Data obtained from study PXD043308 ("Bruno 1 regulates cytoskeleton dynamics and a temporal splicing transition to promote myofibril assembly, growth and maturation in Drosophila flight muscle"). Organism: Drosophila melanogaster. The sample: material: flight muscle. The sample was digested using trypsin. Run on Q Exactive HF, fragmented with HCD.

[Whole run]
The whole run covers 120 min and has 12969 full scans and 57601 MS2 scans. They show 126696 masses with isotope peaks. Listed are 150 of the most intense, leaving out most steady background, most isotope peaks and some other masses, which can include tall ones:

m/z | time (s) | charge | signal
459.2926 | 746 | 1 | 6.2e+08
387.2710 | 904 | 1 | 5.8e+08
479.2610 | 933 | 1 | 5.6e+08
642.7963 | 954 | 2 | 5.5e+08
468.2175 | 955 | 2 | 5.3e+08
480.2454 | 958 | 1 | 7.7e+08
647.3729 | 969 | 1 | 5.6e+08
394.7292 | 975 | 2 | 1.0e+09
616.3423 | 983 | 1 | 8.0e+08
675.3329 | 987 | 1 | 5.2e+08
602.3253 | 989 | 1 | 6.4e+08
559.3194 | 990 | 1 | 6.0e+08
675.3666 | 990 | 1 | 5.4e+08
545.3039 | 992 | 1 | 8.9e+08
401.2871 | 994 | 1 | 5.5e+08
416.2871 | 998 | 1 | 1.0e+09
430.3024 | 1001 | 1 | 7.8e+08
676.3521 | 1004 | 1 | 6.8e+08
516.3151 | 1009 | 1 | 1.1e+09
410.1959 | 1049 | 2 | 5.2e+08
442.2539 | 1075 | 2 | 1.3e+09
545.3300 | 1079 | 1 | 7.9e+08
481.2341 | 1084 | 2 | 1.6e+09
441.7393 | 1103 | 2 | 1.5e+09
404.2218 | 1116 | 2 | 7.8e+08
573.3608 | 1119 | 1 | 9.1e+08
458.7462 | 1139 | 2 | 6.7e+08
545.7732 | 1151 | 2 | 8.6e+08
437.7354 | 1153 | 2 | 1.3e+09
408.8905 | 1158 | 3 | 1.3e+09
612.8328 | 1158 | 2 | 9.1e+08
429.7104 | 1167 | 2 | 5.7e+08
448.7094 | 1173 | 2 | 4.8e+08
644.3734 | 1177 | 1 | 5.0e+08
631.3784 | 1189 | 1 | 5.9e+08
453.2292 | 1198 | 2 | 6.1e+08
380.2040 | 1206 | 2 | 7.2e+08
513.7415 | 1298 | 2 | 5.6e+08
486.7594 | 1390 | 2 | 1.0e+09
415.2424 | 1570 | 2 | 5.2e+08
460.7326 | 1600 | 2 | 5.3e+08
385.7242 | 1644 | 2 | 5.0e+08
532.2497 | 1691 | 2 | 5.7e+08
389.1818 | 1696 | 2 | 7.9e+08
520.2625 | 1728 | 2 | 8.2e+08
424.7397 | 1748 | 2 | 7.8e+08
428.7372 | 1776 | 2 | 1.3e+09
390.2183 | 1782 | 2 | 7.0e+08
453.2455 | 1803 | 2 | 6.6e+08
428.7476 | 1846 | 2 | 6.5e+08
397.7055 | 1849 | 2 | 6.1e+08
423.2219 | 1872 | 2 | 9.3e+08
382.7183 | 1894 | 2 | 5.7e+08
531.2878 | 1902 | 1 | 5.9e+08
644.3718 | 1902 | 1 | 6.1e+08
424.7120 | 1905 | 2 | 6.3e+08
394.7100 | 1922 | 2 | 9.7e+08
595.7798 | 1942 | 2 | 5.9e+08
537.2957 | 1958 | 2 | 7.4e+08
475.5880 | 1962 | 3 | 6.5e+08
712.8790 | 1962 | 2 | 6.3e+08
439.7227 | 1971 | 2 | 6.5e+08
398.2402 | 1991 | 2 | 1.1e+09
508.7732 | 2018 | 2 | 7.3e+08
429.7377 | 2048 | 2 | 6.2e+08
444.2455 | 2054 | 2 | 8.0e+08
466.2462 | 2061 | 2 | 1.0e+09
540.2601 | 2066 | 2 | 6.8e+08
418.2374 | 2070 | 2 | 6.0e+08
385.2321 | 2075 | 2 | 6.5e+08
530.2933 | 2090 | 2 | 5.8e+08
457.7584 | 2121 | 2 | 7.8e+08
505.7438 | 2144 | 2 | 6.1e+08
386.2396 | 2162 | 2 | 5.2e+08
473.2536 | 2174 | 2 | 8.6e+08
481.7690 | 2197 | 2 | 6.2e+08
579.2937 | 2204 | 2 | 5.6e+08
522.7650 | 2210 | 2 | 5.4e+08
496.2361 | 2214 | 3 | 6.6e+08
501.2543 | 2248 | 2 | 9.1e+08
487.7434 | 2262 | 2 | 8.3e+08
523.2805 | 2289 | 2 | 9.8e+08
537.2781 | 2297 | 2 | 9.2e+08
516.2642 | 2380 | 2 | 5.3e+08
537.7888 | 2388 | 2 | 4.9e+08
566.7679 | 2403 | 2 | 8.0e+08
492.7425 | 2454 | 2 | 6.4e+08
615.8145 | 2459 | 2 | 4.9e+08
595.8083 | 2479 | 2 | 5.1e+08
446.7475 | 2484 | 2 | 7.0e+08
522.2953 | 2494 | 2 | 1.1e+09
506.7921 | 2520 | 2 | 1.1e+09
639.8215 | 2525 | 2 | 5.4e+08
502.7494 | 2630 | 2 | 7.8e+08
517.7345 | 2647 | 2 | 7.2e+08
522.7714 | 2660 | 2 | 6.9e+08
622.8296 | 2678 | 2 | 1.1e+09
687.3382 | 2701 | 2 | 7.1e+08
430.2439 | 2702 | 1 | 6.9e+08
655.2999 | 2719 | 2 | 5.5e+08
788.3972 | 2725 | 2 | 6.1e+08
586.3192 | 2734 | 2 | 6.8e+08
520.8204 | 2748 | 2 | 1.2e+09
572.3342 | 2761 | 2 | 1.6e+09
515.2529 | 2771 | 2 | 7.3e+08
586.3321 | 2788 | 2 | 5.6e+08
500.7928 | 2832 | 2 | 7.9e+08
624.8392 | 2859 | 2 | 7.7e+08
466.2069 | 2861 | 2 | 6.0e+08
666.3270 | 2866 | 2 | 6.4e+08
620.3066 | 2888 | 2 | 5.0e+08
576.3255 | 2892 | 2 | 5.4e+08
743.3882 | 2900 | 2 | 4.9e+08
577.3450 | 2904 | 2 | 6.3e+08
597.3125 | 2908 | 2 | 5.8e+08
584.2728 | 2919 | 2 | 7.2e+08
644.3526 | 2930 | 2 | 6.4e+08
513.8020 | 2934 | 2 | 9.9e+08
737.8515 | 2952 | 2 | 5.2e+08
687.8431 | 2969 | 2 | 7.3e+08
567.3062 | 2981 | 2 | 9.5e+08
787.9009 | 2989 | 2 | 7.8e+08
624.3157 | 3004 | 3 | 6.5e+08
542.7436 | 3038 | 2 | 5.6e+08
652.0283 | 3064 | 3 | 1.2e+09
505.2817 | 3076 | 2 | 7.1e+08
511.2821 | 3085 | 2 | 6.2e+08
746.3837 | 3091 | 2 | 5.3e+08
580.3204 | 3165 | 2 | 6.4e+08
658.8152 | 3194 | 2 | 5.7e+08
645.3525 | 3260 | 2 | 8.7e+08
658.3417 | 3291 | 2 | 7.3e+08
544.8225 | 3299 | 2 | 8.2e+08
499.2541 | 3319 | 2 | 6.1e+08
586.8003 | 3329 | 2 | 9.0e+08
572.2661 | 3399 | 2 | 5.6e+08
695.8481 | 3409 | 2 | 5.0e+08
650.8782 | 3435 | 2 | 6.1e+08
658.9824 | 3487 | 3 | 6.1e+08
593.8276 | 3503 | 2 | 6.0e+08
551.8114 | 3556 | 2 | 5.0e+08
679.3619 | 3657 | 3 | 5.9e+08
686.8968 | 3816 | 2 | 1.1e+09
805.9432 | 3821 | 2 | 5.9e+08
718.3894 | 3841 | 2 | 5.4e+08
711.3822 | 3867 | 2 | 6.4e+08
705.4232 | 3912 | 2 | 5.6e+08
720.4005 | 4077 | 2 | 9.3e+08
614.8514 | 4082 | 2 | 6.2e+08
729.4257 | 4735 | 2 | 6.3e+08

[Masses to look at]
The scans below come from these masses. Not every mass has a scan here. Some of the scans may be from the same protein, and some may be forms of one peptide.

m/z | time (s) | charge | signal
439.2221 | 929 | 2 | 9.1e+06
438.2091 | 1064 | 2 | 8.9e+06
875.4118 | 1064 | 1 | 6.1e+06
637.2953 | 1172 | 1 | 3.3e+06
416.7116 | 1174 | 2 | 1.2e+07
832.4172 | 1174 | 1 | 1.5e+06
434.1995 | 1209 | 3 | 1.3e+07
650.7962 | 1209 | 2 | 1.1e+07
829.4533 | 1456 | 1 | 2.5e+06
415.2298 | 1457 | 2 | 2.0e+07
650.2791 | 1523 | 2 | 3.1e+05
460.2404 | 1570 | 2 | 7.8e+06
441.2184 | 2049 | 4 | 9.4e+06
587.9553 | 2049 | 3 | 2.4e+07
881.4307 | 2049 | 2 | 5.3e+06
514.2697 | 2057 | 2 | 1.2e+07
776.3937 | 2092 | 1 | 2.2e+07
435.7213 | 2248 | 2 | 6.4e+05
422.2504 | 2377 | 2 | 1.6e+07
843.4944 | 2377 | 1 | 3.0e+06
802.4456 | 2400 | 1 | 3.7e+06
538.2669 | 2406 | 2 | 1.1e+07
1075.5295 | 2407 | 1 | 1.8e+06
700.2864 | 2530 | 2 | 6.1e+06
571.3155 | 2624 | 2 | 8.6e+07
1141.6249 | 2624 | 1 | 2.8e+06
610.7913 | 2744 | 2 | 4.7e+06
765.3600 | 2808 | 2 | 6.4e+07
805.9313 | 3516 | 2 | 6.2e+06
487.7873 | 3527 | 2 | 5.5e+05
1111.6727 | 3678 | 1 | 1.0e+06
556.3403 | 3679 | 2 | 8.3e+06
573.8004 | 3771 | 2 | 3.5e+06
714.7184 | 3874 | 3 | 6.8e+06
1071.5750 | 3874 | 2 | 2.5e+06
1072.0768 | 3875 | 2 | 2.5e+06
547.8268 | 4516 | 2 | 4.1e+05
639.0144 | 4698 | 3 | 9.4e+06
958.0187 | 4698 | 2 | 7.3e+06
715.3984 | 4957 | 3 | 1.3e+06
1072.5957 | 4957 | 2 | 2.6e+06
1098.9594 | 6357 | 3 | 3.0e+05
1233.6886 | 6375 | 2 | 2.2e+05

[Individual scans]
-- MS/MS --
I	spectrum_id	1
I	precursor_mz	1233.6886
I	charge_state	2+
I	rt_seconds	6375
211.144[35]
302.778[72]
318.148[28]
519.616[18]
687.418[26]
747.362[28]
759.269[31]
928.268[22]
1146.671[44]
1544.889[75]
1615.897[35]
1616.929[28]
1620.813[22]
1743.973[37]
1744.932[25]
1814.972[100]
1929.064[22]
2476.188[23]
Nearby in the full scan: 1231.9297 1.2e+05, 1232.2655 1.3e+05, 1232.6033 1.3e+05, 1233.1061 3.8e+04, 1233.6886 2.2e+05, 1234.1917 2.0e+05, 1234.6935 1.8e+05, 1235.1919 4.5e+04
Assignments: y7 = 687.42, y11 = 1146.67, y15 = 1544.89, y16 = 1615.90, y17 = 1743.97
Assignment: EQAPLIAQAGDLIAQFLGLATGLR [about even, 60%]
From: Aladin (Aladin, Q9W351), if the peptide is right

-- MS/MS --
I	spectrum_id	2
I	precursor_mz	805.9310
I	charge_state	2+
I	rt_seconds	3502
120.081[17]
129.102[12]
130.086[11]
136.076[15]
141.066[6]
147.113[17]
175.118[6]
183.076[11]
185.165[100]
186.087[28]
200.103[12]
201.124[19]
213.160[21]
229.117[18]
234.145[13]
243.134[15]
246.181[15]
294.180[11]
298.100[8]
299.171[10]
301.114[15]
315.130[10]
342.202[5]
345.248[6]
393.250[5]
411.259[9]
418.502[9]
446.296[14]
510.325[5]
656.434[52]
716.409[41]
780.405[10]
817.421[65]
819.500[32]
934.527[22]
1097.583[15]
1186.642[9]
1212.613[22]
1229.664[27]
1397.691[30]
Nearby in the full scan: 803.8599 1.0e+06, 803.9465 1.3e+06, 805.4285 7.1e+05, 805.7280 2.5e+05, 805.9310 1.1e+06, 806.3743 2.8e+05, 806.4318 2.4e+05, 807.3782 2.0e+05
Assignments: y1 = 147.11, y2 = 246.18, y3 = 345.25, y4 = 446.30, y6 = 656.43, y7 = 819.50, y8 = 934.53, y9 = 1097.58, y10 = 1212.61, y13 = 1397.69, b2 = 213.16, y1-H2O = 129.10, y1-NH3 = 130.09, a2 = 185.17, internal GGA = 186.09, internal TV = 201.12, internal GGAD = 301.11, internal PLTV = 411.26, internal PLTVV = 510.33, immonium Y = 136.08
Assignment: LVGGADYDYPLTVVK at M+1 [almost certain, 99%]
From: Z band alternatively spliced PDZ-motif protein 67, isoform G (Zasp67, Q9VT49)

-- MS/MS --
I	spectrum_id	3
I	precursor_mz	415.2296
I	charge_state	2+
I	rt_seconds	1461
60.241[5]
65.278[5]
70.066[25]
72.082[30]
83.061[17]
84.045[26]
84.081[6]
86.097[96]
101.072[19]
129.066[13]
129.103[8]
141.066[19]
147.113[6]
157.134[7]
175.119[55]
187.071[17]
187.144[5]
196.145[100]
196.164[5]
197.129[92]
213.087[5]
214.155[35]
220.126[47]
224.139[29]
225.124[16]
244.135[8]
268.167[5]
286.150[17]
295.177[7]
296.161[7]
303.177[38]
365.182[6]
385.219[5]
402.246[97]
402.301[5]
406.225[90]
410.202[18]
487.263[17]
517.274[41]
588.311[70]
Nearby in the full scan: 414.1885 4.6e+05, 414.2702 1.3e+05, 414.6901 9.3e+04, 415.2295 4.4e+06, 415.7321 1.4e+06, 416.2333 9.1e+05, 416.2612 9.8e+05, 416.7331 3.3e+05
Assignments: y1 = 175.12, y2 = 303.18, y3 = 402.25, y4 = 517.27, y5 = 588.31, y2-NH3 = 286.15, y3-NH3 = 385.22, b2-H2O = 224.14, b2-NH3 = 225.12, b3-H2O = 295.18, b3-NH3 = 296.16, b4-H2O = 410.20, a1 = 101.07, a2 = 214.16, precursor-H2O++ = 406.23, internal AD = 187.07, immonium V = 72.08, immonium Q-NH3 = 84.05, immonium L/I = 86.10
Assignment: QLADVQR [almost certain, 99%]
From: Z band alternatively spliced PDZ-motif protein 67, isoform G (Zasp67, Q9VT49)

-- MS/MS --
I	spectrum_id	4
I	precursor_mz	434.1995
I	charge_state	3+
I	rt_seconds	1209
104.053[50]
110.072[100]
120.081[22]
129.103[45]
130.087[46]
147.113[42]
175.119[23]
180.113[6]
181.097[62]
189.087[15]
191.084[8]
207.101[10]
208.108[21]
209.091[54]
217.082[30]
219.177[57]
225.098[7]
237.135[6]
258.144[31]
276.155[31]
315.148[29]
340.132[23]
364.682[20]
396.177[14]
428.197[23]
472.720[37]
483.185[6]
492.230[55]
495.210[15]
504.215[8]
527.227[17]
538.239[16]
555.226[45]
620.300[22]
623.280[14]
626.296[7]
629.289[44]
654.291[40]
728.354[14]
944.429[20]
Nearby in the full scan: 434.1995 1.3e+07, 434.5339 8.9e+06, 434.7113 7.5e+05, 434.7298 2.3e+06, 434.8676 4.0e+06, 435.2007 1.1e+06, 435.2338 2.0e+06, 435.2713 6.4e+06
Assignments: y1 = 147.11, y2 = 276.16, y4 = 492.23, y5 = 629.29, y5++ = 315.15, y6 = 728.35, y6++ = 364.68, y8 = 944.43, y8++ = 472.72, y9++ = 538.24, y1-H2O = 129.10, y1-NH3 = 130.09, y2-H2O = 258.14, b2-H2O = 208.11, b2-NH3 = 209.09, b3-NH3 = 340.13, b5-H2O = 555.23, b6-H2O = 654.29, b7-H2O++ = 396.18, b9-H2O++ = 504.22, precursor-H2O+++ = 428.20, internal SE-CO = 189.09, internal SE = 217.08, internal HS = 225.10, internal VH = 237.14, internal HSEE = 483.19, immonium M = 104.05, immonium H = 110.07
Assignment: QPMSEVHSEEK [almost certain, 99%]
From: Z band alternatively spliced PDZ-motif protein 67, isoform G (Zasp67, Q9VT49)

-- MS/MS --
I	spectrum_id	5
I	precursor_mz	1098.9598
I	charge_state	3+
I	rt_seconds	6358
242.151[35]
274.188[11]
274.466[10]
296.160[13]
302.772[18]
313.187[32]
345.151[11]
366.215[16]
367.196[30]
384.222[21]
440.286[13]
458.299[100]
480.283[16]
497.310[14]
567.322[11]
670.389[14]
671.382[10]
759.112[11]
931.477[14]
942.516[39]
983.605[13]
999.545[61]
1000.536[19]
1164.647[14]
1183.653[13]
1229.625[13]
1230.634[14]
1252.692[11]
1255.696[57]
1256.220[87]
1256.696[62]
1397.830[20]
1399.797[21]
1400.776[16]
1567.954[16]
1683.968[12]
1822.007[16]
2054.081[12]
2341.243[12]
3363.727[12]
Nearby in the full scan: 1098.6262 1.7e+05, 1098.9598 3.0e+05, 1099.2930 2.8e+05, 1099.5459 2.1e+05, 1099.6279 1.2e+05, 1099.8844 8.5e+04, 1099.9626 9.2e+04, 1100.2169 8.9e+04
Assignments: y4 = 458.30, y9 = 983.61, y15 = 1683.97, y23++ = 1256.22, y26++ = 1399.80, b2 = 242.15, b3 = 313.19, b4 = 384.22, b5 = 497.31, b7 = 671.38, y4-H2O = 440.29, b3-NH3 = 296.16, b4-H2O = 366.22, b4-NH3 = 367.20, b5-NH3 = 480.28, b6-NH3 = 567.32, b12-H2O = 1164.65
Assignment: QLAALSSLPSTIQSTLDAVTK[Carboxymethyl]QLADLLPTIK [less likely, 35%]
From: Z band alternatively spliced PDZ-motif protein 67, isoform G (Zasp67, Q9VT49), if the peptide is right

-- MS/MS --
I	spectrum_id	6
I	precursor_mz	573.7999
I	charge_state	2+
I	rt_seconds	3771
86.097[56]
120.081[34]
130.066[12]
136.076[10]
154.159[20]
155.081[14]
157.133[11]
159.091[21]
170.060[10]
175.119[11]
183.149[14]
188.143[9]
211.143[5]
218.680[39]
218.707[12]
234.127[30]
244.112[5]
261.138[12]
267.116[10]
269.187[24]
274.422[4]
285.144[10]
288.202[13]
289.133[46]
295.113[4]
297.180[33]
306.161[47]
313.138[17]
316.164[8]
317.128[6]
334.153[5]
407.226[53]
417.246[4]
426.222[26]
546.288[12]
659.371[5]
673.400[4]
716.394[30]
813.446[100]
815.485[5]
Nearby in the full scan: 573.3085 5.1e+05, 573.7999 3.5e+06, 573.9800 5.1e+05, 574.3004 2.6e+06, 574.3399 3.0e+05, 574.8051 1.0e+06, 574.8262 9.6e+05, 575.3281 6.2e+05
Assignments: y1 = 175.12, y2 = 288.20, y3 = 417.25, y4 = 546.29, y5 = 659.37, y6 = 716.39, y7 = 813.45, y7++ = 407.23, b2 = 334.15, a2 = 306.16, internal PG = 155.08, immonium L/I = 86.10, immonium F = 120.08, immonium W = 159.09
Assignment: WFPGIEELR [almost certain, 99%]
From: LD05679p (Lipt1, Q8SX78)

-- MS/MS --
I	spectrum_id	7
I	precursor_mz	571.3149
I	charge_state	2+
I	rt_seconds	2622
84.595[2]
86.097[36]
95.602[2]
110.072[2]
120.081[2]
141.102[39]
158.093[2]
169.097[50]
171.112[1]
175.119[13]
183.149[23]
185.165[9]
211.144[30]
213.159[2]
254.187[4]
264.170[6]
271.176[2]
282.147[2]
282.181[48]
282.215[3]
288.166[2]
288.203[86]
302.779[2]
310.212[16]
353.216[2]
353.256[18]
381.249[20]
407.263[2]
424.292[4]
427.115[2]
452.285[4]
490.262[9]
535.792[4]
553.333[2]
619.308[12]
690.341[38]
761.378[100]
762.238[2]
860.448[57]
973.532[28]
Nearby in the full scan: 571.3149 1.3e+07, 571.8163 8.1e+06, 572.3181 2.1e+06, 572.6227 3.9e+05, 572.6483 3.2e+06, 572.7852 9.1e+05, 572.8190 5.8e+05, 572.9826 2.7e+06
Assignments: y1 = 175.12, y2 = 288.20, y4 = 490.26, y5 = 619.31, y6 = 690.34, y7 = 761.38, y8 = 860.45, y9 = 973.53, y10++ = 535.79, b2 = 169.10, b3 = 282.18, b4 = 381.25, b5 = 452.29, y1-NH3 = 158.09, y2-NH3 = 271.18, b3-H2O = 264.17, a2 = 141.10, a3 = 254.19, a4 = 353.26, a5 = 424.29, internal VA = 171.11, internal PL-CO = 183.15, internal LV-CO = 185.17, internal PL = 211.14, internal LV = 213.16, internal PLV = 310.21, immonium L/I = 86.10
Assignment: APLVAAESDIR [almost certain, 99%]
From: Z band alternatively spliced PDZ-motif protein 67, isoform G (Zasp67, Q9VT49)

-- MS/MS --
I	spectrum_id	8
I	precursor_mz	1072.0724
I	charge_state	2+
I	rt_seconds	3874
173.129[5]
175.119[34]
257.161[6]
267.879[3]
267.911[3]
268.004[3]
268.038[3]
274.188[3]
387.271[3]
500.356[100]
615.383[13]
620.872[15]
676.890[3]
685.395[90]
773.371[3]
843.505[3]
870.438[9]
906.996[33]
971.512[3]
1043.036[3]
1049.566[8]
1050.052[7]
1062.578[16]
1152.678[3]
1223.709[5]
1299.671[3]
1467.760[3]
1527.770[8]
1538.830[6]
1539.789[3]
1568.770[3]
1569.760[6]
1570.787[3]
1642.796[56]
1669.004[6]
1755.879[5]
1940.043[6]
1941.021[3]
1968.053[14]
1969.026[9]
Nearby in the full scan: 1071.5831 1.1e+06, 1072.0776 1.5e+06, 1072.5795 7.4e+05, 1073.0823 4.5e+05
Assignments: y1 = 175.12, y2 = 274.19, y3 = 387.27, y4 = 500.36, y5 = 615.38, y11++ = 620.87, y12++ = 685.40, y17++ = 907.00, y18++ = 971.51, b8 = 773.37, b15 = 1527.77, b16 = 1642.80, b17 = 1755.88, y2-NH3 = 257.16, y10-NH3 = 1152.68, y11-NH3 = 1223.71, y14-NH3 = 1538.83, a2 = 173.13, precursor-H2O++ = 1062.58
Assignment: VTEGSIADEAGLRVEDIIVR at M+1 [almost certain, 99%]
From: Z band alternatively spliced PDZ-motif protein 67, isoform G (Zasp67, Q9VT49)

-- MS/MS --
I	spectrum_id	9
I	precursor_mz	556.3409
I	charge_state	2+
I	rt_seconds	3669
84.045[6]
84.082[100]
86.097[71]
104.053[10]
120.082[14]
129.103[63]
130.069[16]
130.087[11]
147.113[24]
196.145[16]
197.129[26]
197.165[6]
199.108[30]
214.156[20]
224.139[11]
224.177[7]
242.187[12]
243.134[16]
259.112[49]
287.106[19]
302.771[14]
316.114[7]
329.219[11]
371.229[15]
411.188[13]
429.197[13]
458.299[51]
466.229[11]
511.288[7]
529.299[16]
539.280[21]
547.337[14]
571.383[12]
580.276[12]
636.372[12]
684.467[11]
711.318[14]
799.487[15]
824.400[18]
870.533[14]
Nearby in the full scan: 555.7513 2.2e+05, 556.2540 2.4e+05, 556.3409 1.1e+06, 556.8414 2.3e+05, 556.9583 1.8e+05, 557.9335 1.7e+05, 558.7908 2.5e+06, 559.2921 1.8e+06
Assignments: y1 = 147.11, y4 = 458.30, y5 = 571.38, y6 = 684.47, y7 = 799.49, y8 = 870.53, y1-H2O = 129.10, y1-NH3 = 130.09, y2-H2O = 242.19, b2-H2O = 224.14, b4-NH3 = 411.19, b6-H2O = 636.37, a2 = 214.16, precursor-H2O++ = 547.34, immonium Q-NH3 = 84.05, immonium K-NH3 = 84.08, immonium L/I = 86.10
Assignment: QLADLLPTIK [almost certain, 99%]
From: Z band alternatively spliced PDZ-motif protein 67, isoform G (Zasp67, Q9VT49)

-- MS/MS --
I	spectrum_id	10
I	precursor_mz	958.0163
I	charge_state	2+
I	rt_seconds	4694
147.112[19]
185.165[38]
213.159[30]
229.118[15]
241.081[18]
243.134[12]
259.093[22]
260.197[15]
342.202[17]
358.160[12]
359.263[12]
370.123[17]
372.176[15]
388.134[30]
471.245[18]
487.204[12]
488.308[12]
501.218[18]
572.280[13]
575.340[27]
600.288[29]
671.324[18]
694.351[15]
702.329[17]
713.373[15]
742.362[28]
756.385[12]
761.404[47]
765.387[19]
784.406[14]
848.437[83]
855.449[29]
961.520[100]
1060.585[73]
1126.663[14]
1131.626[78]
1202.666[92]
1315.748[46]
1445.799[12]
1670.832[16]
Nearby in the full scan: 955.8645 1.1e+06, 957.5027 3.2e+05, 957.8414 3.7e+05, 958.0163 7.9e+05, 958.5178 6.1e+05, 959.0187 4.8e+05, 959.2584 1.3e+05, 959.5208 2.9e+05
Assignments: y1 = 147.11, y2 = 260.20, y3 = 359.26, y4 = 488.31, y5 = 575.34, y7 = 761.40, y8 = 848.44, y9 = 961.52, y10 = 1060.59, y11 = 1131.63, y12 = 1202.67, y13 = 1315.75, b2 = 213.16, b3 = 342.20, b4 = 471.25, b5 = 600.29, b6 = 713.37, b7 = 784.41, b8 = 855.45, a2 = 185.17, internal VE = 229.12, internal EE-H2O = 241.08, internal EI = 243.13, internal EE = 259.09, internal VEE = 358.16, internal EEE-H2O = 370.12, internal EEI = 372.18, internal EEE = 388.13, internal VEEE = 487.20, internal EEEI = 501.22
Assignment: LVEEEIAAVLSGESEVLK [almost certain, 99%]
From: Z band alternatively spliced PDZ-motif protein 67, isoform G (Zasp67, Q9VT49)

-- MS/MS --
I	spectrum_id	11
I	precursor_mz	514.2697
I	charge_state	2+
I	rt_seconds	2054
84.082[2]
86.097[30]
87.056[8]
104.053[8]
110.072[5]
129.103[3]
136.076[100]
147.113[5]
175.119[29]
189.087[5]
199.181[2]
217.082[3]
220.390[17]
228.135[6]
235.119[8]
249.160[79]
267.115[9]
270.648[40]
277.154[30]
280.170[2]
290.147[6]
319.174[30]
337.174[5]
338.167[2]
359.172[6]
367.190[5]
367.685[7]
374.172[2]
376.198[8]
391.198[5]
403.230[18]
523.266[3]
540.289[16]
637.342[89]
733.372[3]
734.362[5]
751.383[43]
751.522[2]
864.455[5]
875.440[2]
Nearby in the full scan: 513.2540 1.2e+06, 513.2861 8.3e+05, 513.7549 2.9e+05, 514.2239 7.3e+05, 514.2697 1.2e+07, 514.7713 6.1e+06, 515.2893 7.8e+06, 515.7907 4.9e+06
Assignments: y1 = 175.12, y2 = 290.15, y3 = 403.23, y4 = 540.29, y4++ = 270.65, y5 = 637.34, y5++ = 319.17, y6 = 751.38, y6++ = 376.20, b2 = 277.15, b3 = 391.20, y4-NH3 = 523.27, y6-H2O = 733.37, y6-NH3 = 734.36, y6-H2O++ = 367.19, y6-NH3++ = 367.69, b3-NH3 = 374.17, a2 = 249.16, internal LN = 228.14, internal PH = 235.12, immonium L/I = 86.10, immonium N = 87.06, immonium H = 110.07, immonium Y = 136.08
Assignment: YLNPHLDR [almost certain, 99%]
From: Z band alternatively spliced PDZ-motif protein 67, isoform G (Zasp67, Q9VT49)

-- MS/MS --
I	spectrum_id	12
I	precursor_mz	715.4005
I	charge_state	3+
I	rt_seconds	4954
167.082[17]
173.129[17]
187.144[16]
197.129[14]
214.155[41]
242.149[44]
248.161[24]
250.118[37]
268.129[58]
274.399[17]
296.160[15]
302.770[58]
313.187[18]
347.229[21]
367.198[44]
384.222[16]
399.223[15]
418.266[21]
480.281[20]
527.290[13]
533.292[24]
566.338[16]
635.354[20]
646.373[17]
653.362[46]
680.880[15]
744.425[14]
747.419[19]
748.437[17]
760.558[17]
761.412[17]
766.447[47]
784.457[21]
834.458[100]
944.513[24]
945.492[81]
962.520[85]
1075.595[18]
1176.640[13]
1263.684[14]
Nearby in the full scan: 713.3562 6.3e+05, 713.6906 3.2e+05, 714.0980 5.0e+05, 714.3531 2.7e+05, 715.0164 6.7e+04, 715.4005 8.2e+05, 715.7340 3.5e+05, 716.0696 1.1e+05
Assignments: y2 = 248.16, y3 = 347.23, y4 = 418.27, y5 = 533.29, y6 = 646.37, y7 = 747.42, y8 = 834.46, y9 = 962.52, y10 = 1075.60, y11 = 1176.64, y12 = 1263.68, y13++ = 680.88, b2 = 242.15, b3 = 313.19, b4 = 384.22, b8 = 784.46, y9-H2O = 944.51, y9-NH3 = 945.49, b3-NH3 = 296.16, b4-NH3 = 367.20, b5-NH3 = 480.28, b6-H2O = 566.34, b7-H2O = 653.36, b8-H2O = 766.45, a2 = 214.16, internal LPST = 399.22
Assignment: QLAALSSLPSTIQSTLDAVTK [almost certain, 99%]
From: Z band alternatively spliced PDZ-motif protein 67, isoform G (Zasp67, Q9VT49)

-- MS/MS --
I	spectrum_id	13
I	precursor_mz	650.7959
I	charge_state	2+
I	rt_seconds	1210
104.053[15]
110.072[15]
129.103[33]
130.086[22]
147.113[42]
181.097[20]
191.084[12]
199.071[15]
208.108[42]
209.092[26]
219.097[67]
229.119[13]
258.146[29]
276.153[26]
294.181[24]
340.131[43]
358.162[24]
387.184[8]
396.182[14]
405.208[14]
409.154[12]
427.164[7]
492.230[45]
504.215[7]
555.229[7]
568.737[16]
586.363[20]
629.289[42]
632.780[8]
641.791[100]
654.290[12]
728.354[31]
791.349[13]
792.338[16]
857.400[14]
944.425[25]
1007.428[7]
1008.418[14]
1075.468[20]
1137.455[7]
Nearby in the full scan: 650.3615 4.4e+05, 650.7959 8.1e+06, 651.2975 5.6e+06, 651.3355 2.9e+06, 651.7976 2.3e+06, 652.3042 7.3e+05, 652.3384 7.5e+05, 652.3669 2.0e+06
The same neutral mass as scan 4, in a different charge state and at about the same time. Recurring here: scan 4's y1, y2, y4, y5, y6 and y8.
Assignments: y1 = 147.11, y2 = 276.15, y4 = 492.23, y5 = 629.29, y6 = 728.35, y7 = 857.40, y8 = 944.43, y9 = 1075.47, y1-H2O = 129.10, y1-NH3 = 130.09, y2-H2O = 258.15, y3-H2O = 387.18, b2-H2O = 208.11, b2-NH3 = 209.09, b3-NH3 = 340.13, b4-NH3 = 427.16, b5-H2O = 555.23, b6-H2O = 654.29, b7-H2O = 791.35, b7-NH3 = 792.34, b7-H2O++ = 396.18, b9-H2O = 1007.43, b9-NH3 = 1008.42, b9-H2O++ = 504.22, b10-NH3 = 1137.46, b10-H2O++ = 568.74, precursor-H2O++ = 641.79, internal EV = 229.12, immonium M = 104.05, immonium H = 110.07
Assignment: QPMSEVHSEEK [almost certain, 99%]
From: Z band alternatively spliced PDZ-motif protein 67, isoform G (Zasp67, Q9VT49)

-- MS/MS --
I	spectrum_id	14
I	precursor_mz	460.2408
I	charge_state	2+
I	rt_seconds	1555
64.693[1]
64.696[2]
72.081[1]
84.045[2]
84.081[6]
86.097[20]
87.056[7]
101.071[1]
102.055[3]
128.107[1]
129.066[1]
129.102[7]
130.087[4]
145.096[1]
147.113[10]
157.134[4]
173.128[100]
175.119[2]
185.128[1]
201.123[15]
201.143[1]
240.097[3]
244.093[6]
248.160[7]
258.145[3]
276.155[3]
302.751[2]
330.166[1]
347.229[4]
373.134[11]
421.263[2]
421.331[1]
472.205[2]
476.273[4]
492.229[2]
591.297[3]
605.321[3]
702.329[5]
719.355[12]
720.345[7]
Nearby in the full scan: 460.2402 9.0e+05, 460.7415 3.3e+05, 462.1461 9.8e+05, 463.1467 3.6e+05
Assignments: y1 = 147.11, y2 = 248.16, y3 = 347.23, y4 = 476.27, y5 = 605.32, y6 = 719.36, b2 = 201.12, y1-H2O = 129.10, y1-NH3 = 130.09, y6-NH3 = 702.33, a2 = 173.13, internal NE = 244.09, internal NEE = 373.13, internal NEEV = 472.21, immonium V = 72.08, immonium E-H2O = 84.05, immonium K-NH3 = 84.08, immonium L/I = 86.10, immonium N = 87.06, immonium E = 102.06
Assignment: SLNEEVTK [almost certain, 99%]
From: Z band alternatively spliced PDZ-motif protein 67, isoform G (Zasp67, Q9VT49)
Further peaks fit a co-eluting peptide: SLEVSEEK (2+), giving y2 = 276.16, b3 = 330.17, y4 = 492.23, y5 = 591.30, y6 = 720.35

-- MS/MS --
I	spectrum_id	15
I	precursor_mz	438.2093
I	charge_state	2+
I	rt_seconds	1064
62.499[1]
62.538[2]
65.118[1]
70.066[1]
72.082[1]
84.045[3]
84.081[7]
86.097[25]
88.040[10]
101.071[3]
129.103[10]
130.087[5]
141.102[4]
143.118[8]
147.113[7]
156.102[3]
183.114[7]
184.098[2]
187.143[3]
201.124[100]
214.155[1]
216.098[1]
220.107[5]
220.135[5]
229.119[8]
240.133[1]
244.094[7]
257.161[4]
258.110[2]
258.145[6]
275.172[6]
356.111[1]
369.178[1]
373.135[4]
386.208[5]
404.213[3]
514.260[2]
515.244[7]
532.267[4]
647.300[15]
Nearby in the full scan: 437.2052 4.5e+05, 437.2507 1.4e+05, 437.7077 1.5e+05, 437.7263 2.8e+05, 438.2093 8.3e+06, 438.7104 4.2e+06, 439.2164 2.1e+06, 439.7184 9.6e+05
Assignments: y1 = 147.11, y2 = 275.17, y3 = 404.21, y5 = 647.30, b2 = 229.12, y1-H2O = 129.10, y1-NH3 = 130.09, y2-H2O = 257.16, y2-NH3 = 258.15, y3-H2O = 386.21, y4-H2O = 514.26, y4-NH3 = 515.24, a1 = 88.04, a2 = 201.12, internal DQ-CO = 216.10, internal DQ = 244.09, internal QE = 258.11, internal DQE = 373.14, immonium E-H2O = 84.05, immonium K-NH3 = 84.08, immonium L/I = 86.10, immonium Q = 101.07
Assignment: DLDQEQK [almost certain, 98%]
From: Z band alternatively spliced PDZ-motif protein 67, isoform G (Zasp67, Q9VT49)

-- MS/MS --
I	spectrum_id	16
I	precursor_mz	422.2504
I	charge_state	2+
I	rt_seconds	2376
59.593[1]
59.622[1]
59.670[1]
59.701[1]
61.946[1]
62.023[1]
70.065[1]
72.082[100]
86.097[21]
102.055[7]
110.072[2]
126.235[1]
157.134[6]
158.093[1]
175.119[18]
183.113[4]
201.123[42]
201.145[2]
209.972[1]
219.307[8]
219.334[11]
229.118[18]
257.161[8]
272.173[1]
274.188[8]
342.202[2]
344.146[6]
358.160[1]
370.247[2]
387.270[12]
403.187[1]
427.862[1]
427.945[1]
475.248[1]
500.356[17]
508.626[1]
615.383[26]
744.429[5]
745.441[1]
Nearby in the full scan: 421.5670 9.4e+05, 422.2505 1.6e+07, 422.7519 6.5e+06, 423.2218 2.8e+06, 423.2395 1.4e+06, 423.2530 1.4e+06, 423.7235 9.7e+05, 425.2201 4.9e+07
Assignments: y1 = 175.12, y2 = 274.19, y3 = 387.27, y4 = 500.36, y5 = 615.38, y6 = 744.43, b2 = 229.12, b3 = 344.15, y1-NH3 = 158.09, y2-NH3 = 257.16, y3-NH3 = 370.25, a2 = 201.12, internal DII = 342.20, internal EDI = 358.16, immonium V = 72.08, immonium L/I = 86.10, immonium E = 102.06
Assignment: VEDIIVR [almost certain, 99%]
From: Z band alternatively spliced PDZ-motif protein 67, isoform G (Zasp67, Q9VT49)

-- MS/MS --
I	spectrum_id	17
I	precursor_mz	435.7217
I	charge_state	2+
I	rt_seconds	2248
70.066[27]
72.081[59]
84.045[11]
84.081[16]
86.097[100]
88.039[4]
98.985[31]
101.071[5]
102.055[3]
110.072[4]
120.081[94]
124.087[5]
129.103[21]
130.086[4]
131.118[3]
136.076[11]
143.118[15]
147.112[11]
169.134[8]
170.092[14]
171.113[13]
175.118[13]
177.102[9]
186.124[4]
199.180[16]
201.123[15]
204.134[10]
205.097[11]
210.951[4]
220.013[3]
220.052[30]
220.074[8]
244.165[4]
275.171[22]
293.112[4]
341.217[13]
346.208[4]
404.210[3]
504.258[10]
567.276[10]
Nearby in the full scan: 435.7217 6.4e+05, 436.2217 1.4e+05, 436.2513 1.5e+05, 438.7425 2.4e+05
Assignments: y1 = 147.11, y2 = 204.13, y3 = 275.17, y4 = 404.21, y5 = 567.28, b2 = 205.10, y1-H2O = 129.10, y1-NH3 = 130.09, y2-H2O = 186.12, a2 = 177.10, immonium V = 72.08, immonium E-H2O = 84.05, immonium K-NH3 = 84.08, immonium E = 102.06, immonium F = 120.08, immonium Y = 136.08
Assignment: FGVYEAGK [almost certain, 99%]
From: BcDNA.GH02431 (Dic1, Q9Y166)

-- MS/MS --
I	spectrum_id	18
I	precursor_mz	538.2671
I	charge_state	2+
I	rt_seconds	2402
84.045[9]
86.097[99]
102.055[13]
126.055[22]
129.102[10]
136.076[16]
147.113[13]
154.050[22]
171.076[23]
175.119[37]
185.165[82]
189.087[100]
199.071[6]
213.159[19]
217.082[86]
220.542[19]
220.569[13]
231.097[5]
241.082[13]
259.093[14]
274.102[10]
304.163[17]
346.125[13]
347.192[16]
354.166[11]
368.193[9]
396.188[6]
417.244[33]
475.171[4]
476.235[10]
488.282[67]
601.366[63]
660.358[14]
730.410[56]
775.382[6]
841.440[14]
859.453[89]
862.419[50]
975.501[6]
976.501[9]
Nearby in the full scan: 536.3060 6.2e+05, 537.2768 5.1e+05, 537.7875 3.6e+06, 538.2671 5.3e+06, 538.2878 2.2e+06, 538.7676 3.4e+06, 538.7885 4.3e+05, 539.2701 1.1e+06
Assignments: y1 = 175.12, y2 = 304.16, y3 = 417.24, y4 = 488.28, y5 = 601.37, y6 = 730.41, y7 = 859.45, b2 = 217.08, b3 = 346.13, b4 = 475.17, y7-H2O = 841.44, b2-H2O = 199.07, a2 = 189.09, internal EE-CO = 231.10, internal EE-H2O = 241.08, internal EE = 259.09, immonium E-H2O = 84.05, immonium L/I = 86.10, immonium E = 102.06
Assignment: SEEELALER [almost certain, 99%]
From: Z band alternatively spliced PDZ-motif protein 67, isoform G (Zasp67, Q9VT49)
Further peaks fit a co-eluting peptide: VLSDAIEAEK (2+), giving y1 = 147.11, b2 = 213.16, y3 = 347.19, y4 = 476.24, y6 = 660.36, y7 = 775.38, y8 = 862.42, y9 = 975.50

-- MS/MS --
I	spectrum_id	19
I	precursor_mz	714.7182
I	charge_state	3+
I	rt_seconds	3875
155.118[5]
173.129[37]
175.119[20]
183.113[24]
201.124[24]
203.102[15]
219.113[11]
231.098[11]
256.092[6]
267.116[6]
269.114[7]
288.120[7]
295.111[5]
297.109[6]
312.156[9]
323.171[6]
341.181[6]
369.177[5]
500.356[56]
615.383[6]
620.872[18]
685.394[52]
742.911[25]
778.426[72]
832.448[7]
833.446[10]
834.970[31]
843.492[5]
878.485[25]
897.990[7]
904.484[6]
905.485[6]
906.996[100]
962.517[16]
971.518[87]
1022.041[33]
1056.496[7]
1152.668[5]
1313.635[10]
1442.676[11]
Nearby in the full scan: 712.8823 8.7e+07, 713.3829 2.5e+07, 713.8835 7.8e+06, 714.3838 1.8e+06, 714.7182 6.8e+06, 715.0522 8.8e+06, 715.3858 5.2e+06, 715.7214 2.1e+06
Against scan 16, the neutral mass is about 1298.65 Da heavier. Recurring here: that scan's y1, y4 and y5.
Assignments: y1 = 175.12, y4 = 500.36, y5 = 615.38, y7 = 843.49, y11++ = 620.87, y12++ = 685.39, y13++ = 742.91, y14++ = 778.43, y15++ = 834.97, y16++ = 878.49, y17++ = 907.00, y18++ = 971.52, y19++ = 1022.04, b2 = 201.12, y10-NH3 = 1152.67, y17-H2O++ = 897.99, y18-H2O++ = 962.52, b2-H2O = 183.11, b3-H2O = 312.16, b4-H2O = 369.18, a2 = 173.13, internal TE-CO = 203.10, internal TE = 231.10, internal TEG = 288.12
Assignment: VTEGSIADEAGLRVEDIIVR [almost certain, 99%]
From: Z band alternatively spliced PDZ-motif protein 67, isoform G (Zasp67, Q9VT49)

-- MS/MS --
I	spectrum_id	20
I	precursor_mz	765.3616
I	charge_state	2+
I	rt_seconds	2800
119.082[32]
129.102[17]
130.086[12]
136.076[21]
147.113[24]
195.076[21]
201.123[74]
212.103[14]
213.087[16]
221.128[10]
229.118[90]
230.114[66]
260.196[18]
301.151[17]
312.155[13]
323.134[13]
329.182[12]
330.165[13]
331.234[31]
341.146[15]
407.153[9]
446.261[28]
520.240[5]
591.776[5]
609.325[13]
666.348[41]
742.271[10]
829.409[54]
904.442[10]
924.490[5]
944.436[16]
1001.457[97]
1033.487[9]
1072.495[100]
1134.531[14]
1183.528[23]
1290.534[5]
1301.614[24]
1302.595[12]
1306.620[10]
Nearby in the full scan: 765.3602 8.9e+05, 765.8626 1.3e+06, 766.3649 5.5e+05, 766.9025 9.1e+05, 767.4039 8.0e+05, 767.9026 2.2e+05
Assignments: y1 = 147.11, y2 = 260.20, y3 = 331.23, y4 = 446.26, y5 = 609.33, y6 = 666.35, y7 = 829.41, y8 = 944.44, y9 = 1001.46, y10 = 1072.50, b2 = 229.12, b3 = 330.17, y1-H2O = 129.10, y1-NH3 = 130.09, y11-NH3 = 1183.53, y11-H2O++ = 591.78, b3-H2O = 312.16, a2 = 201.12, internal TQ-H2O = 212.10, internal TQ = 230.11, internal TQA = 301.15, internal AGDY = 407.15, immonium Y = 136.08
Assignment: VETQAGDYGYDALK [more likely than not, 75%]

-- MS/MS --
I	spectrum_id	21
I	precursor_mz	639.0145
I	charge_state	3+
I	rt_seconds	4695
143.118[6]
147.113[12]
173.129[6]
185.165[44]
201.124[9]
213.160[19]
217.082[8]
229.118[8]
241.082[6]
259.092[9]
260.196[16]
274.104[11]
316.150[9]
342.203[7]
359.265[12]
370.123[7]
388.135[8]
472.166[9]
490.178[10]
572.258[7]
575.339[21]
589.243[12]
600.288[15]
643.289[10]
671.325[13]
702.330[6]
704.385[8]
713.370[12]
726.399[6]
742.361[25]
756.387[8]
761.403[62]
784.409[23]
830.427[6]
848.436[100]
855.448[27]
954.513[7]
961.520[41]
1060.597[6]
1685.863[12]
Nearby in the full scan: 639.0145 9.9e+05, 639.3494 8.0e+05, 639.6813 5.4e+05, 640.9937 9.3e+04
The same neutral mass as scan 10, at another charge and at about the same time. The peaks in common include that scan's y1, y2, y3, y5, y7, y8, y9 and y10.
Assignments: y1 = 147.11, y2 = 260.20, y3 = 359.27, y5 = 575.34, y6 = 704.39, y7 = 761.40, y8 = 848.44, y9 = 961.52, y10 = 1060.60, b2 = 213.16, b3 = 342.20, b5 = 600.29, b6 = 713.37, b7 = 784.41, b8 = 855.45, b9 = 954.51, y8-H2O = 830.43, y16-NH3 = 1685.86, a2 = 185.17, internal LS-CO = 173.13, internal LS = 201.12, internal ES = 217.08, internal VE = 229.12, internal EE-H2O = 241.08, internal EE = 259.09, internal SGE = 274.10, internal SEV = 316.15, internal EEE-H2O = 370.12, internal EEE = 388.14
Assignment: LVEEEIAAVLSGESEVLK [almost certain, 99%]
From: Z band alternatively spliced PDZ-motif protein 67, isoform G (Zasp67, Q9VT49)

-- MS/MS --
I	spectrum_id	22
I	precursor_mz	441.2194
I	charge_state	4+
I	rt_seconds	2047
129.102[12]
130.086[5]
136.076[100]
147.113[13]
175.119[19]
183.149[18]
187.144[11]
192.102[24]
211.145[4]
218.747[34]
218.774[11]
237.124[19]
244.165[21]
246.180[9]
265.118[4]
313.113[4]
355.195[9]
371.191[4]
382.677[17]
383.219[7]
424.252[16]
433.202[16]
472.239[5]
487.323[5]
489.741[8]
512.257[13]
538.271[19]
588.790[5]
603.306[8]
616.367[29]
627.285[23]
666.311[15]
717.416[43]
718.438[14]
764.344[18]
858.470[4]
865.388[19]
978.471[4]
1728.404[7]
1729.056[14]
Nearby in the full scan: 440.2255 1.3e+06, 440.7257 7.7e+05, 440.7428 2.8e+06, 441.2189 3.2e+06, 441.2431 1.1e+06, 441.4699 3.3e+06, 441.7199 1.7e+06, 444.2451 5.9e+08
Assignments: y1 = 175.12, y3 = 383.22, y4 = 512.26, y5 = 627.29, y6 = 764.34, y6++ = 382.68, y7 = 865.39, y7++ = 433.20, y8 = 978.47, y8++ = 489.74, y9++ = 538.27, y10++ = 588.79
Assignment: INDTAATPLTHDEAHR [almost certain, 99%]
From: Z band alternatively spliced PDZ-motif protein 67, isoform G (Zasp67, Q9VT49)

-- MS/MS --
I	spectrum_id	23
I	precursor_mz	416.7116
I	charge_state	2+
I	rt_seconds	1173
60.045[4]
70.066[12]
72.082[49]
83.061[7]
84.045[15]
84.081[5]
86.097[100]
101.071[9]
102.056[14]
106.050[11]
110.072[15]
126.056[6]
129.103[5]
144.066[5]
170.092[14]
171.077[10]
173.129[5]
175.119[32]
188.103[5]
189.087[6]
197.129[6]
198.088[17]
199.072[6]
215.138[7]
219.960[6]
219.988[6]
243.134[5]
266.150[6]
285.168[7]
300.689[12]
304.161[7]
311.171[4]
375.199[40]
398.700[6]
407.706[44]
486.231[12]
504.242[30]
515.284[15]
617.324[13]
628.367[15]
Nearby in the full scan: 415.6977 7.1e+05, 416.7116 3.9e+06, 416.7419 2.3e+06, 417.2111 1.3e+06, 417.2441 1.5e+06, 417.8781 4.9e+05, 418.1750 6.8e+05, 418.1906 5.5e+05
Assignments: y1 = 175.12, y2 = 304.16, y3 = 375.20, y4 = 504.24, y5 = 617.32, y4-H2O = 486.23, b2-H2O = 198.09, b2-NH3 = 199.07, b3-H2O = 311.17, a1 = 101.07, a2 = 188.10, precursor-H2O++ = 407.71, internal LE-CO = 215.14, internal LE = 243.13, immonium S = 60.05, immonium E-H2O = 84.05, immonium L/I = 86.10, immonium E = 102.06
Assignment: QSLEAER [highly likely, 90%]
From: Z band alternatively spliced PDZ-motif protein 67, isoform G (Zasp67, Q9VT49)

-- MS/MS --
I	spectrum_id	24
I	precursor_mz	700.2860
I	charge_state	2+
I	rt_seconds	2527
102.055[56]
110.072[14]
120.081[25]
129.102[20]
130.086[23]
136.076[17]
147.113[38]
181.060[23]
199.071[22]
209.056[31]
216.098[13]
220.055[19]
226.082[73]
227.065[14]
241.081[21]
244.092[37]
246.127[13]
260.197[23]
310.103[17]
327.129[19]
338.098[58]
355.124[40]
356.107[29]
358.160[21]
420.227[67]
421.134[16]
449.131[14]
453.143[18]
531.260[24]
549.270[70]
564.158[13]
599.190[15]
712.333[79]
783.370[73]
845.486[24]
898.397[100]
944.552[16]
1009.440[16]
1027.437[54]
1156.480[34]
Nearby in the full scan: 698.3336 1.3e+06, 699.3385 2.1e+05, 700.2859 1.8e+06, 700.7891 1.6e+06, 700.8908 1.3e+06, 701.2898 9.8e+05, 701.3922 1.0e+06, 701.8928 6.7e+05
Assignments: y1 = 147.11, y2 = 260.20, y3 = 420.23, y4 = 549.27, y5 = 712.33, y6 = 783.37, y7 = 898.40, y8 = 1027.44, y9 = 1156.48, b2 = 244.09, y1-H2O = 129.10, y1-NH3 = 130.09, y4-H2O = 531.26, b2-H2O = 226.08, b2-NH3 = 227.07, b3-H2O = 355.12, b3-NH3 = 356.11, b5-H2O = 599.19, a1 = 102.06, a2 = 216.10, internal YEC[Carbamidomethyl] = 453.14, immonium Y = 136.08
Assignment: ENEEDAYEC[Carbamidomethyl]LK [almost certain, 99%]
From: Z band alternatively spliced PDZ-motif protein 67, isoform G (Zasp67, Q9VT49)

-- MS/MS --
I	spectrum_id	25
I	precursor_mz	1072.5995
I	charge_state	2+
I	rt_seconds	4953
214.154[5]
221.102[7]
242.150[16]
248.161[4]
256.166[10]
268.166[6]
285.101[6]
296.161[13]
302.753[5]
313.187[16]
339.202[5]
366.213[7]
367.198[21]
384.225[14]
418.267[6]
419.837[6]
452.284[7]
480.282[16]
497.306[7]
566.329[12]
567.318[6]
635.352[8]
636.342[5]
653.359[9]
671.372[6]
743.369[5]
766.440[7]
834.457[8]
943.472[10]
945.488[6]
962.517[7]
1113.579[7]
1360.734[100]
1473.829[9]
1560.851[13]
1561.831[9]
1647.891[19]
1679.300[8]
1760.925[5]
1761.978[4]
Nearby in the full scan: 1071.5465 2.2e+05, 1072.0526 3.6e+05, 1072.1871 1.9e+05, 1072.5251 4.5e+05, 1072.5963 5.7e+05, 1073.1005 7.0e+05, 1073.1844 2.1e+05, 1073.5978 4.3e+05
Same neutral mass as scan 12, in a different charge state and at about the same time. Recurring here: scan 12's b2, b3, b4, y2, y4, y8 and y9.
Assignments: y2 = 248.16, y4 = 418.27, y8 = 834.46, y9 = 962.52, y13 = 1360.73, y14 = 1473.83, y15 = 1560.85, y16 = 1647.89, b2 = 242.15, b3 = 313.19, b4 = 384.23, b5 = 497.31, b7 = 671.37, y9-NH3 = 945.49, b3-NH3 = 296.16, b4-H2O = 366.21, b4-NH3 = 367.20, b5-NH3 = 480.28, b6-H2O = 566.33, b6-NH3 = 567.32, b7-H2O = 653.36, b8-H2O = 766.44, a2 = 214.15, internal LAA = 256.17
Assignment: QLAALSSLPSTIQSTLDAVTK [almost certain, 99%]
From: Z band alternatively spliced PDZ-motif protein 67, isoform G (Zasp67, Q9VT49)

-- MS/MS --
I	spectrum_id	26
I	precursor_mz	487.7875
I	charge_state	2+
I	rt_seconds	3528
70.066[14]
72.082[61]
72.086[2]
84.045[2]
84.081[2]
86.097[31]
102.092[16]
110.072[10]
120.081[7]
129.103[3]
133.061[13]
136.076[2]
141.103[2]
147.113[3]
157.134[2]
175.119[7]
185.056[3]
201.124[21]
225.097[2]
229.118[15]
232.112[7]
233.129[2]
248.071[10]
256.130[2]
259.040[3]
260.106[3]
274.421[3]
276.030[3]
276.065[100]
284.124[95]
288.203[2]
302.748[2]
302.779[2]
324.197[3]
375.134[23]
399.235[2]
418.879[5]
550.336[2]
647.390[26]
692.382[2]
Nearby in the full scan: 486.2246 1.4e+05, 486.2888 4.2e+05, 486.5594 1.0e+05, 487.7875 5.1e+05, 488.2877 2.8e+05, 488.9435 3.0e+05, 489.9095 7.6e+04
Assignments: y1 = 175.12, y4 = 550.34, y5 = 647.39, y5++ = 324.20, b2 = 229.12, a2 = 201.12, immonium P = 70.07, immonium V = 72.08, immonium L/I = 86.10, immonium Y = 136.08
Assignment: DLVPYLVR [highly likely, 90%]
From: GEO08248p1 (Orcokinin, Q9W1F8)

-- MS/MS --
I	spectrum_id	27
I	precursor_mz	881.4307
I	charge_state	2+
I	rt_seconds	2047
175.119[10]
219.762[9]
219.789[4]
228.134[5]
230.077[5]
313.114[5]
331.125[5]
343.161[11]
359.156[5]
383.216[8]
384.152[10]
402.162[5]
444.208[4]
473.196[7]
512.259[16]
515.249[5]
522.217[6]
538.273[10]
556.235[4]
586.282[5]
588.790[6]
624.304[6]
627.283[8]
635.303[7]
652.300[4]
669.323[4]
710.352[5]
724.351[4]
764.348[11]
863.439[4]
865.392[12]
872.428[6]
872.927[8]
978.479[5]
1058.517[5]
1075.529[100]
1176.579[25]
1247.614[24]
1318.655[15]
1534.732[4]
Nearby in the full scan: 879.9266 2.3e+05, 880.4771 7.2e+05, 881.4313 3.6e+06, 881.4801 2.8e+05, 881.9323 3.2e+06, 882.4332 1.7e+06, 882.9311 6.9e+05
Same neutral mass as scan 22, in a different charge state and at about the same time. Shared peaks include scan 22's y3, y4, y5, y6, y7, y8, y9++ and y10++.
Assignments: y1 = 175.12, y3 = 383.22, y4 = 512.26, y5 = 627.28, y6 = 764.35, y7 = 865.39, y8 = 978.48, y9 = 1075.53, y9++ = 538.27, y10 = 1176.58, y10++ = 588.79, y11 = 1247.61, y11++ = 624.30, y12 = 1318.66, y13++ = 710.35, y14 = 1534.73, b2 = 228.13, b3 = 343.16, b4 = 444.21, b5 = 515.25, b6 = 586.28, y9-NH3 = 1058.52, b7-H2O = 669.32, precursor-H2O++ = 872.43, precursor-NH3++ = 872.93, internal ND = 230.08, internal NDT-H2O = 313.11, internal NDT = 331.13, internal DTAA = 359.16, internal NDTA = 402.16
Assignment: INDTAATPLTHDEAHR [almost certain, 99%]
From: Z band alternatively spliced PDZ-motif protein 67, isoform G (Zasp67, Q9VT49)

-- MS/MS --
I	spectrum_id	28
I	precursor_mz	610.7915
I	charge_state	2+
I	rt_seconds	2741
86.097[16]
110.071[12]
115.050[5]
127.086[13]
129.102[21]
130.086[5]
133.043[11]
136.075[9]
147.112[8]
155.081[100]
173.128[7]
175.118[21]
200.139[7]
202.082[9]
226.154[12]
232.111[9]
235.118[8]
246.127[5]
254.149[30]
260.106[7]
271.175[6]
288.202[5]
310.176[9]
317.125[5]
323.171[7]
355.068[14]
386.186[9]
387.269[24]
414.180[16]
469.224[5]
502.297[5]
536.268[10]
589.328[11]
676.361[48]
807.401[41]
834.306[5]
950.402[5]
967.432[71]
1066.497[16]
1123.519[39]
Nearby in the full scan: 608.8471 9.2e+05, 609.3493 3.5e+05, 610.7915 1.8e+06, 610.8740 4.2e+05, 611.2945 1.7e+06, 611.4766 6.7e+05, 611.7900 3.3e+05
Assignments: y1 = 175.12, y2 = 288.20, y3 = 387.27, y4 = 502.30, y5 = 589.33, y6 = 676.36, y7 = 807.40, y8 = 967.43, y9 = 1066.50, y10 = 1123.52, b2 = 155.08, b3 = 254.15, b4 = 414.18, b8 = 834.31, y2-NH3 = 271.18, y8-NH3 = 950.40, a2 = 127.09, a3 = 226.15, a4 = 386.19, internal VC[Carbamidomethyl]-CO = 232.11, internal VC[Carbamidomethyl] = 260.11, internal GVC[Carbamidomethyl] = 317.13, immonium L/I = 86.10, immonium C(cam) = 133.04
Assignment: PGVC[Carbamidomethyl]MSSDVLR [almost certain, 99%]
From: Z band alternatively spliced PDZ-motif protein 67, isoform G (Zasp67, Q9VT49)

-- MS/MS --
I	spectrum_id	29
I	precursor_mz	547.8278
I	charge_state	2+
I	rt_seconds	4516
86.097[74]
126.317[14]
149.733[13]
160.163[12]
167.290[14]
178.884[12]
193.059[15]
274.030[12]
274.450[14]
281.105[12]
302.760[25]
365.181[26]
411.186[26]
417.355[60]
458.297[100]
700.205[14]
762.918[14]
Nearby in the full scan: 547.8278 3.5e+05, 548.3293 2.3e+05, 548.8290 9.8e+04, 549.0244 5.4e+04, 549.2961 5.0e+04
Assignments: y4 = 458.30, b4 = 411.19, immonium L/I = 86.10
Assignment: [Gln->pyro-Glu]-QLADLLPTIK [about even, 60%]
From: Z band alternatively spliced PDZ-motif protein 67, isoform G (Zasp67, Q9VT49), if the peptide is right

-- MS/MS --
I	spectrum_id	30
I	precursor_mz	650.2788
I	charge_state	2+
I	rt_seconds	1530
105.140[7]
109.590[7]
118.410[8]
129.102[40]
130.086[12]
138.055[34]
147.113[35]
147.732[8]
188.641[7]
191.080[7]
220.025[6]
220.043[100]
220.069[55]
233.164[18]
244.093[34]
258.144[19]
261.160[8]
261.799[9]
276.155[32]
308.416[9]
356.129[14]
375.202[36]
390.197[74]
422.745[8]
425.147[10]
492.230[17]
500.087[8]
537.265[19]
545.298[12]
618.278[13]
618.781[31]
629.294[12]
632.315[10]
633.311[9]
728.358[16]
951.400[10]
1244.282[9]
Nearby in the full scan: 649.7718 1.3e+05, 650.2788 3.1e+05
Against scan 4, the neutral mass is about 1.03 Da lighter. Recurring here: that scan's y1, y2, y4, y5 and y6.
Assignments: y1 = 147.11, y2 = 276.16, y4 = 492.23, y5 = 629.29, y6 = 728.36, b3 = 356.13, y1-H2O = 129.10, y1-NH3 = 130.09, y2-H2O = 258.14, b2-H2O = 191.08, b4-H2O = 425.15, precursor-CH4SO++ = 618.28
Assignment: [Gln->pyro-Glu]-QPM[Oxidation]SEVHSEEK [almost certain, 99%]
From: Z band alternatively spliced PDZ-motif protein 67, isoform G (Zasp67, Q9VT49)

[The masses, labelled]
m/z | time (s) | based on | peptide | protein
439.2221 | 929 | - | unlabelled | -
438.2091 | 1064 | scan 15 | DLDQEQK | Zasp67
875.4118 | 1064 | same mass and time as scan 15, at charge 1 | DLDQEQK | Zasp67
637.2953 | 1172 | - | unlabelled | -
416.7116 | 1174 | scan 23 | QSLEAER | Zasp67
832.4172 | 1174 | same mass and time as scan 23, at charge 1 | QSLEAER | Zasp67
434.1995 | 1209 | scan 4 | QPMSEVHSEEK | Zasp67
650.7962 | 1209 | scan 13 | QPMSEVHSEEK | Zasp67
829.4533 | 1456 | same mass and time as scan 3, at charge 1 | QLADVQR | Zasp67
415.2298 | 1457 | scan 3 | QLADVQR | Zasp67
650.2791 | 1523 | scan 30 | [Gln->pyro-Glu]-QPM[Oxidation]SEVHSEEK | Zasp67
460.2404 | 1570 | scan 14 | SLNEEVTK | Zasp67
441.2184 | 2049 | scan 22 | INDTAATPLTHDEAHR | Zasp67
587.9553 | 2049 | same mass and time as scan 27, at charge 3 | INDTAATPLTHDEAHR | Zasp67
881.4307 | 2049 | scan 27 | INDTAATPLTHDEAHR | Zasp67
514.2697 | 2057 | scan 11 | YLNPHLDR | Zasp67
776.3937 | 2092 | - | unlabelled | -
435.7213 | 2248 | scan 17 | FGVYEAGK | Dic1
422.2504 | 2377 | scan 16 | VEDIIVR | Zasp67
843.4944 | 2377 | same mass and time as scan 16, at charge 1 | VEDIIVR | Zasp67
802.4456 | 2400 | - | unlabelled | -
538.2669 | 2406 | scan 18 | SEEELALER | Zasp67
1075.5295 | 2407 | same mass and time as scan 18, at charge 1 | SEEELALER | Zasp67
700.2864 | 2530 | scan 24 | ENEEDAYEC[Carbamidomethyl]LK | Zasp67
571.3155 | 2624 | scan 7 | APLVAAESDIR | Zasp67
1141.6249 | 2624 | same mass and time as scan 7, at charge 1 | APLVAAESDIR | Zasp67
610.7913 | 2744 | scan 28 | PGVC[Carbamidomethyl]MSSDVLR | Zasp67
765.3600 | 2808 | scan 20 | VETQAGDYGYDALK (uncertain) | -
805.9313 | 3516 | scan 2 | LVGGADYDYPLTVVK at M+1 | Zasp67
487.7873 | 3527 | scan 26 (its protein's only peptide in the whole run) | DLVPYLVR | Orcokinin (rests on one peptide)
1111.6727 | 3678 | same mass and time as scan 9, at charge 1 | QLADLLPTIK | Zasp67
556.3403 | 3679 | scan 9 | QLADLLPTIK | Zasp67
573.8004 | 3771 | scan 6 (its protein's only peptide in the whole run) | WFPGIEELR | Lipt1 (rests on one peptide)
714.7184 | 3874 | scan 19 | VTEGSIADEAGLRVEDIIVR | Zasp67
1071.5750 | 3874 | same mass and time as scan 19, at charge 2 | VTEGSIADEAGLRVEDIIVR | Zasp67
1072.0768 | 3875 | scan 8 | VTEGSIADEAGLRVEDIIVR at M+1 | Zasp67
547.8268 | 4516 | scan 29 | [Gln->pyro-Glu]-QLADLLPTIK (uncertain) | Zasp67, if the peptide is right
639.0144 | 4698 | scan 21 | LVEEEIAAVLSGESEVLK | Zasp67
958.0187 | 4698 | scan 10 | LVEEEIAAVLSGESEVLK | Zasp67
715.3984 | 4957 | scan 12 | QLAALSSLPSTIQSTLDAVTK | Zasp67
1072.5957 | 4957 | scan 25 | QLAALSSLPSTIQSTLDAVTK | Zasp67
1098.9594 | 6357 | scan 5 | QLAALSSLPSTIQSTLDAVTK[Carboxymethyl]QLADLLPTIK (only a guess) | Zasp67, if the peptide is right
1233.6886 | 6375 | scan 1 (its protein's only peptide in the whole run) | EQAPLIAQAGDLIAQFLGLATGLR (uncertain) | Aladin, if the peptide is right (rests on one peptide)

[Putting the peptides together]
- Scans 2, 3, 4, 7, 8, 9, 10, 11, 12, 13, 14, 15, 16, 18, 19, 21, 22, 23, 24, 25, 27, 28 and 30: 17 peptides of Z band alternatively spliced PDZ-motif protein 67, isoform G (Zasp67, Q9VT49). These scans cover residues 19-69, 85-95, 166-176, 220-237, 253-271, 299-305, 439-485, 576-582, 698-705 and 715-725 of its 730 residues. Scans 5 and 29 may belong here too.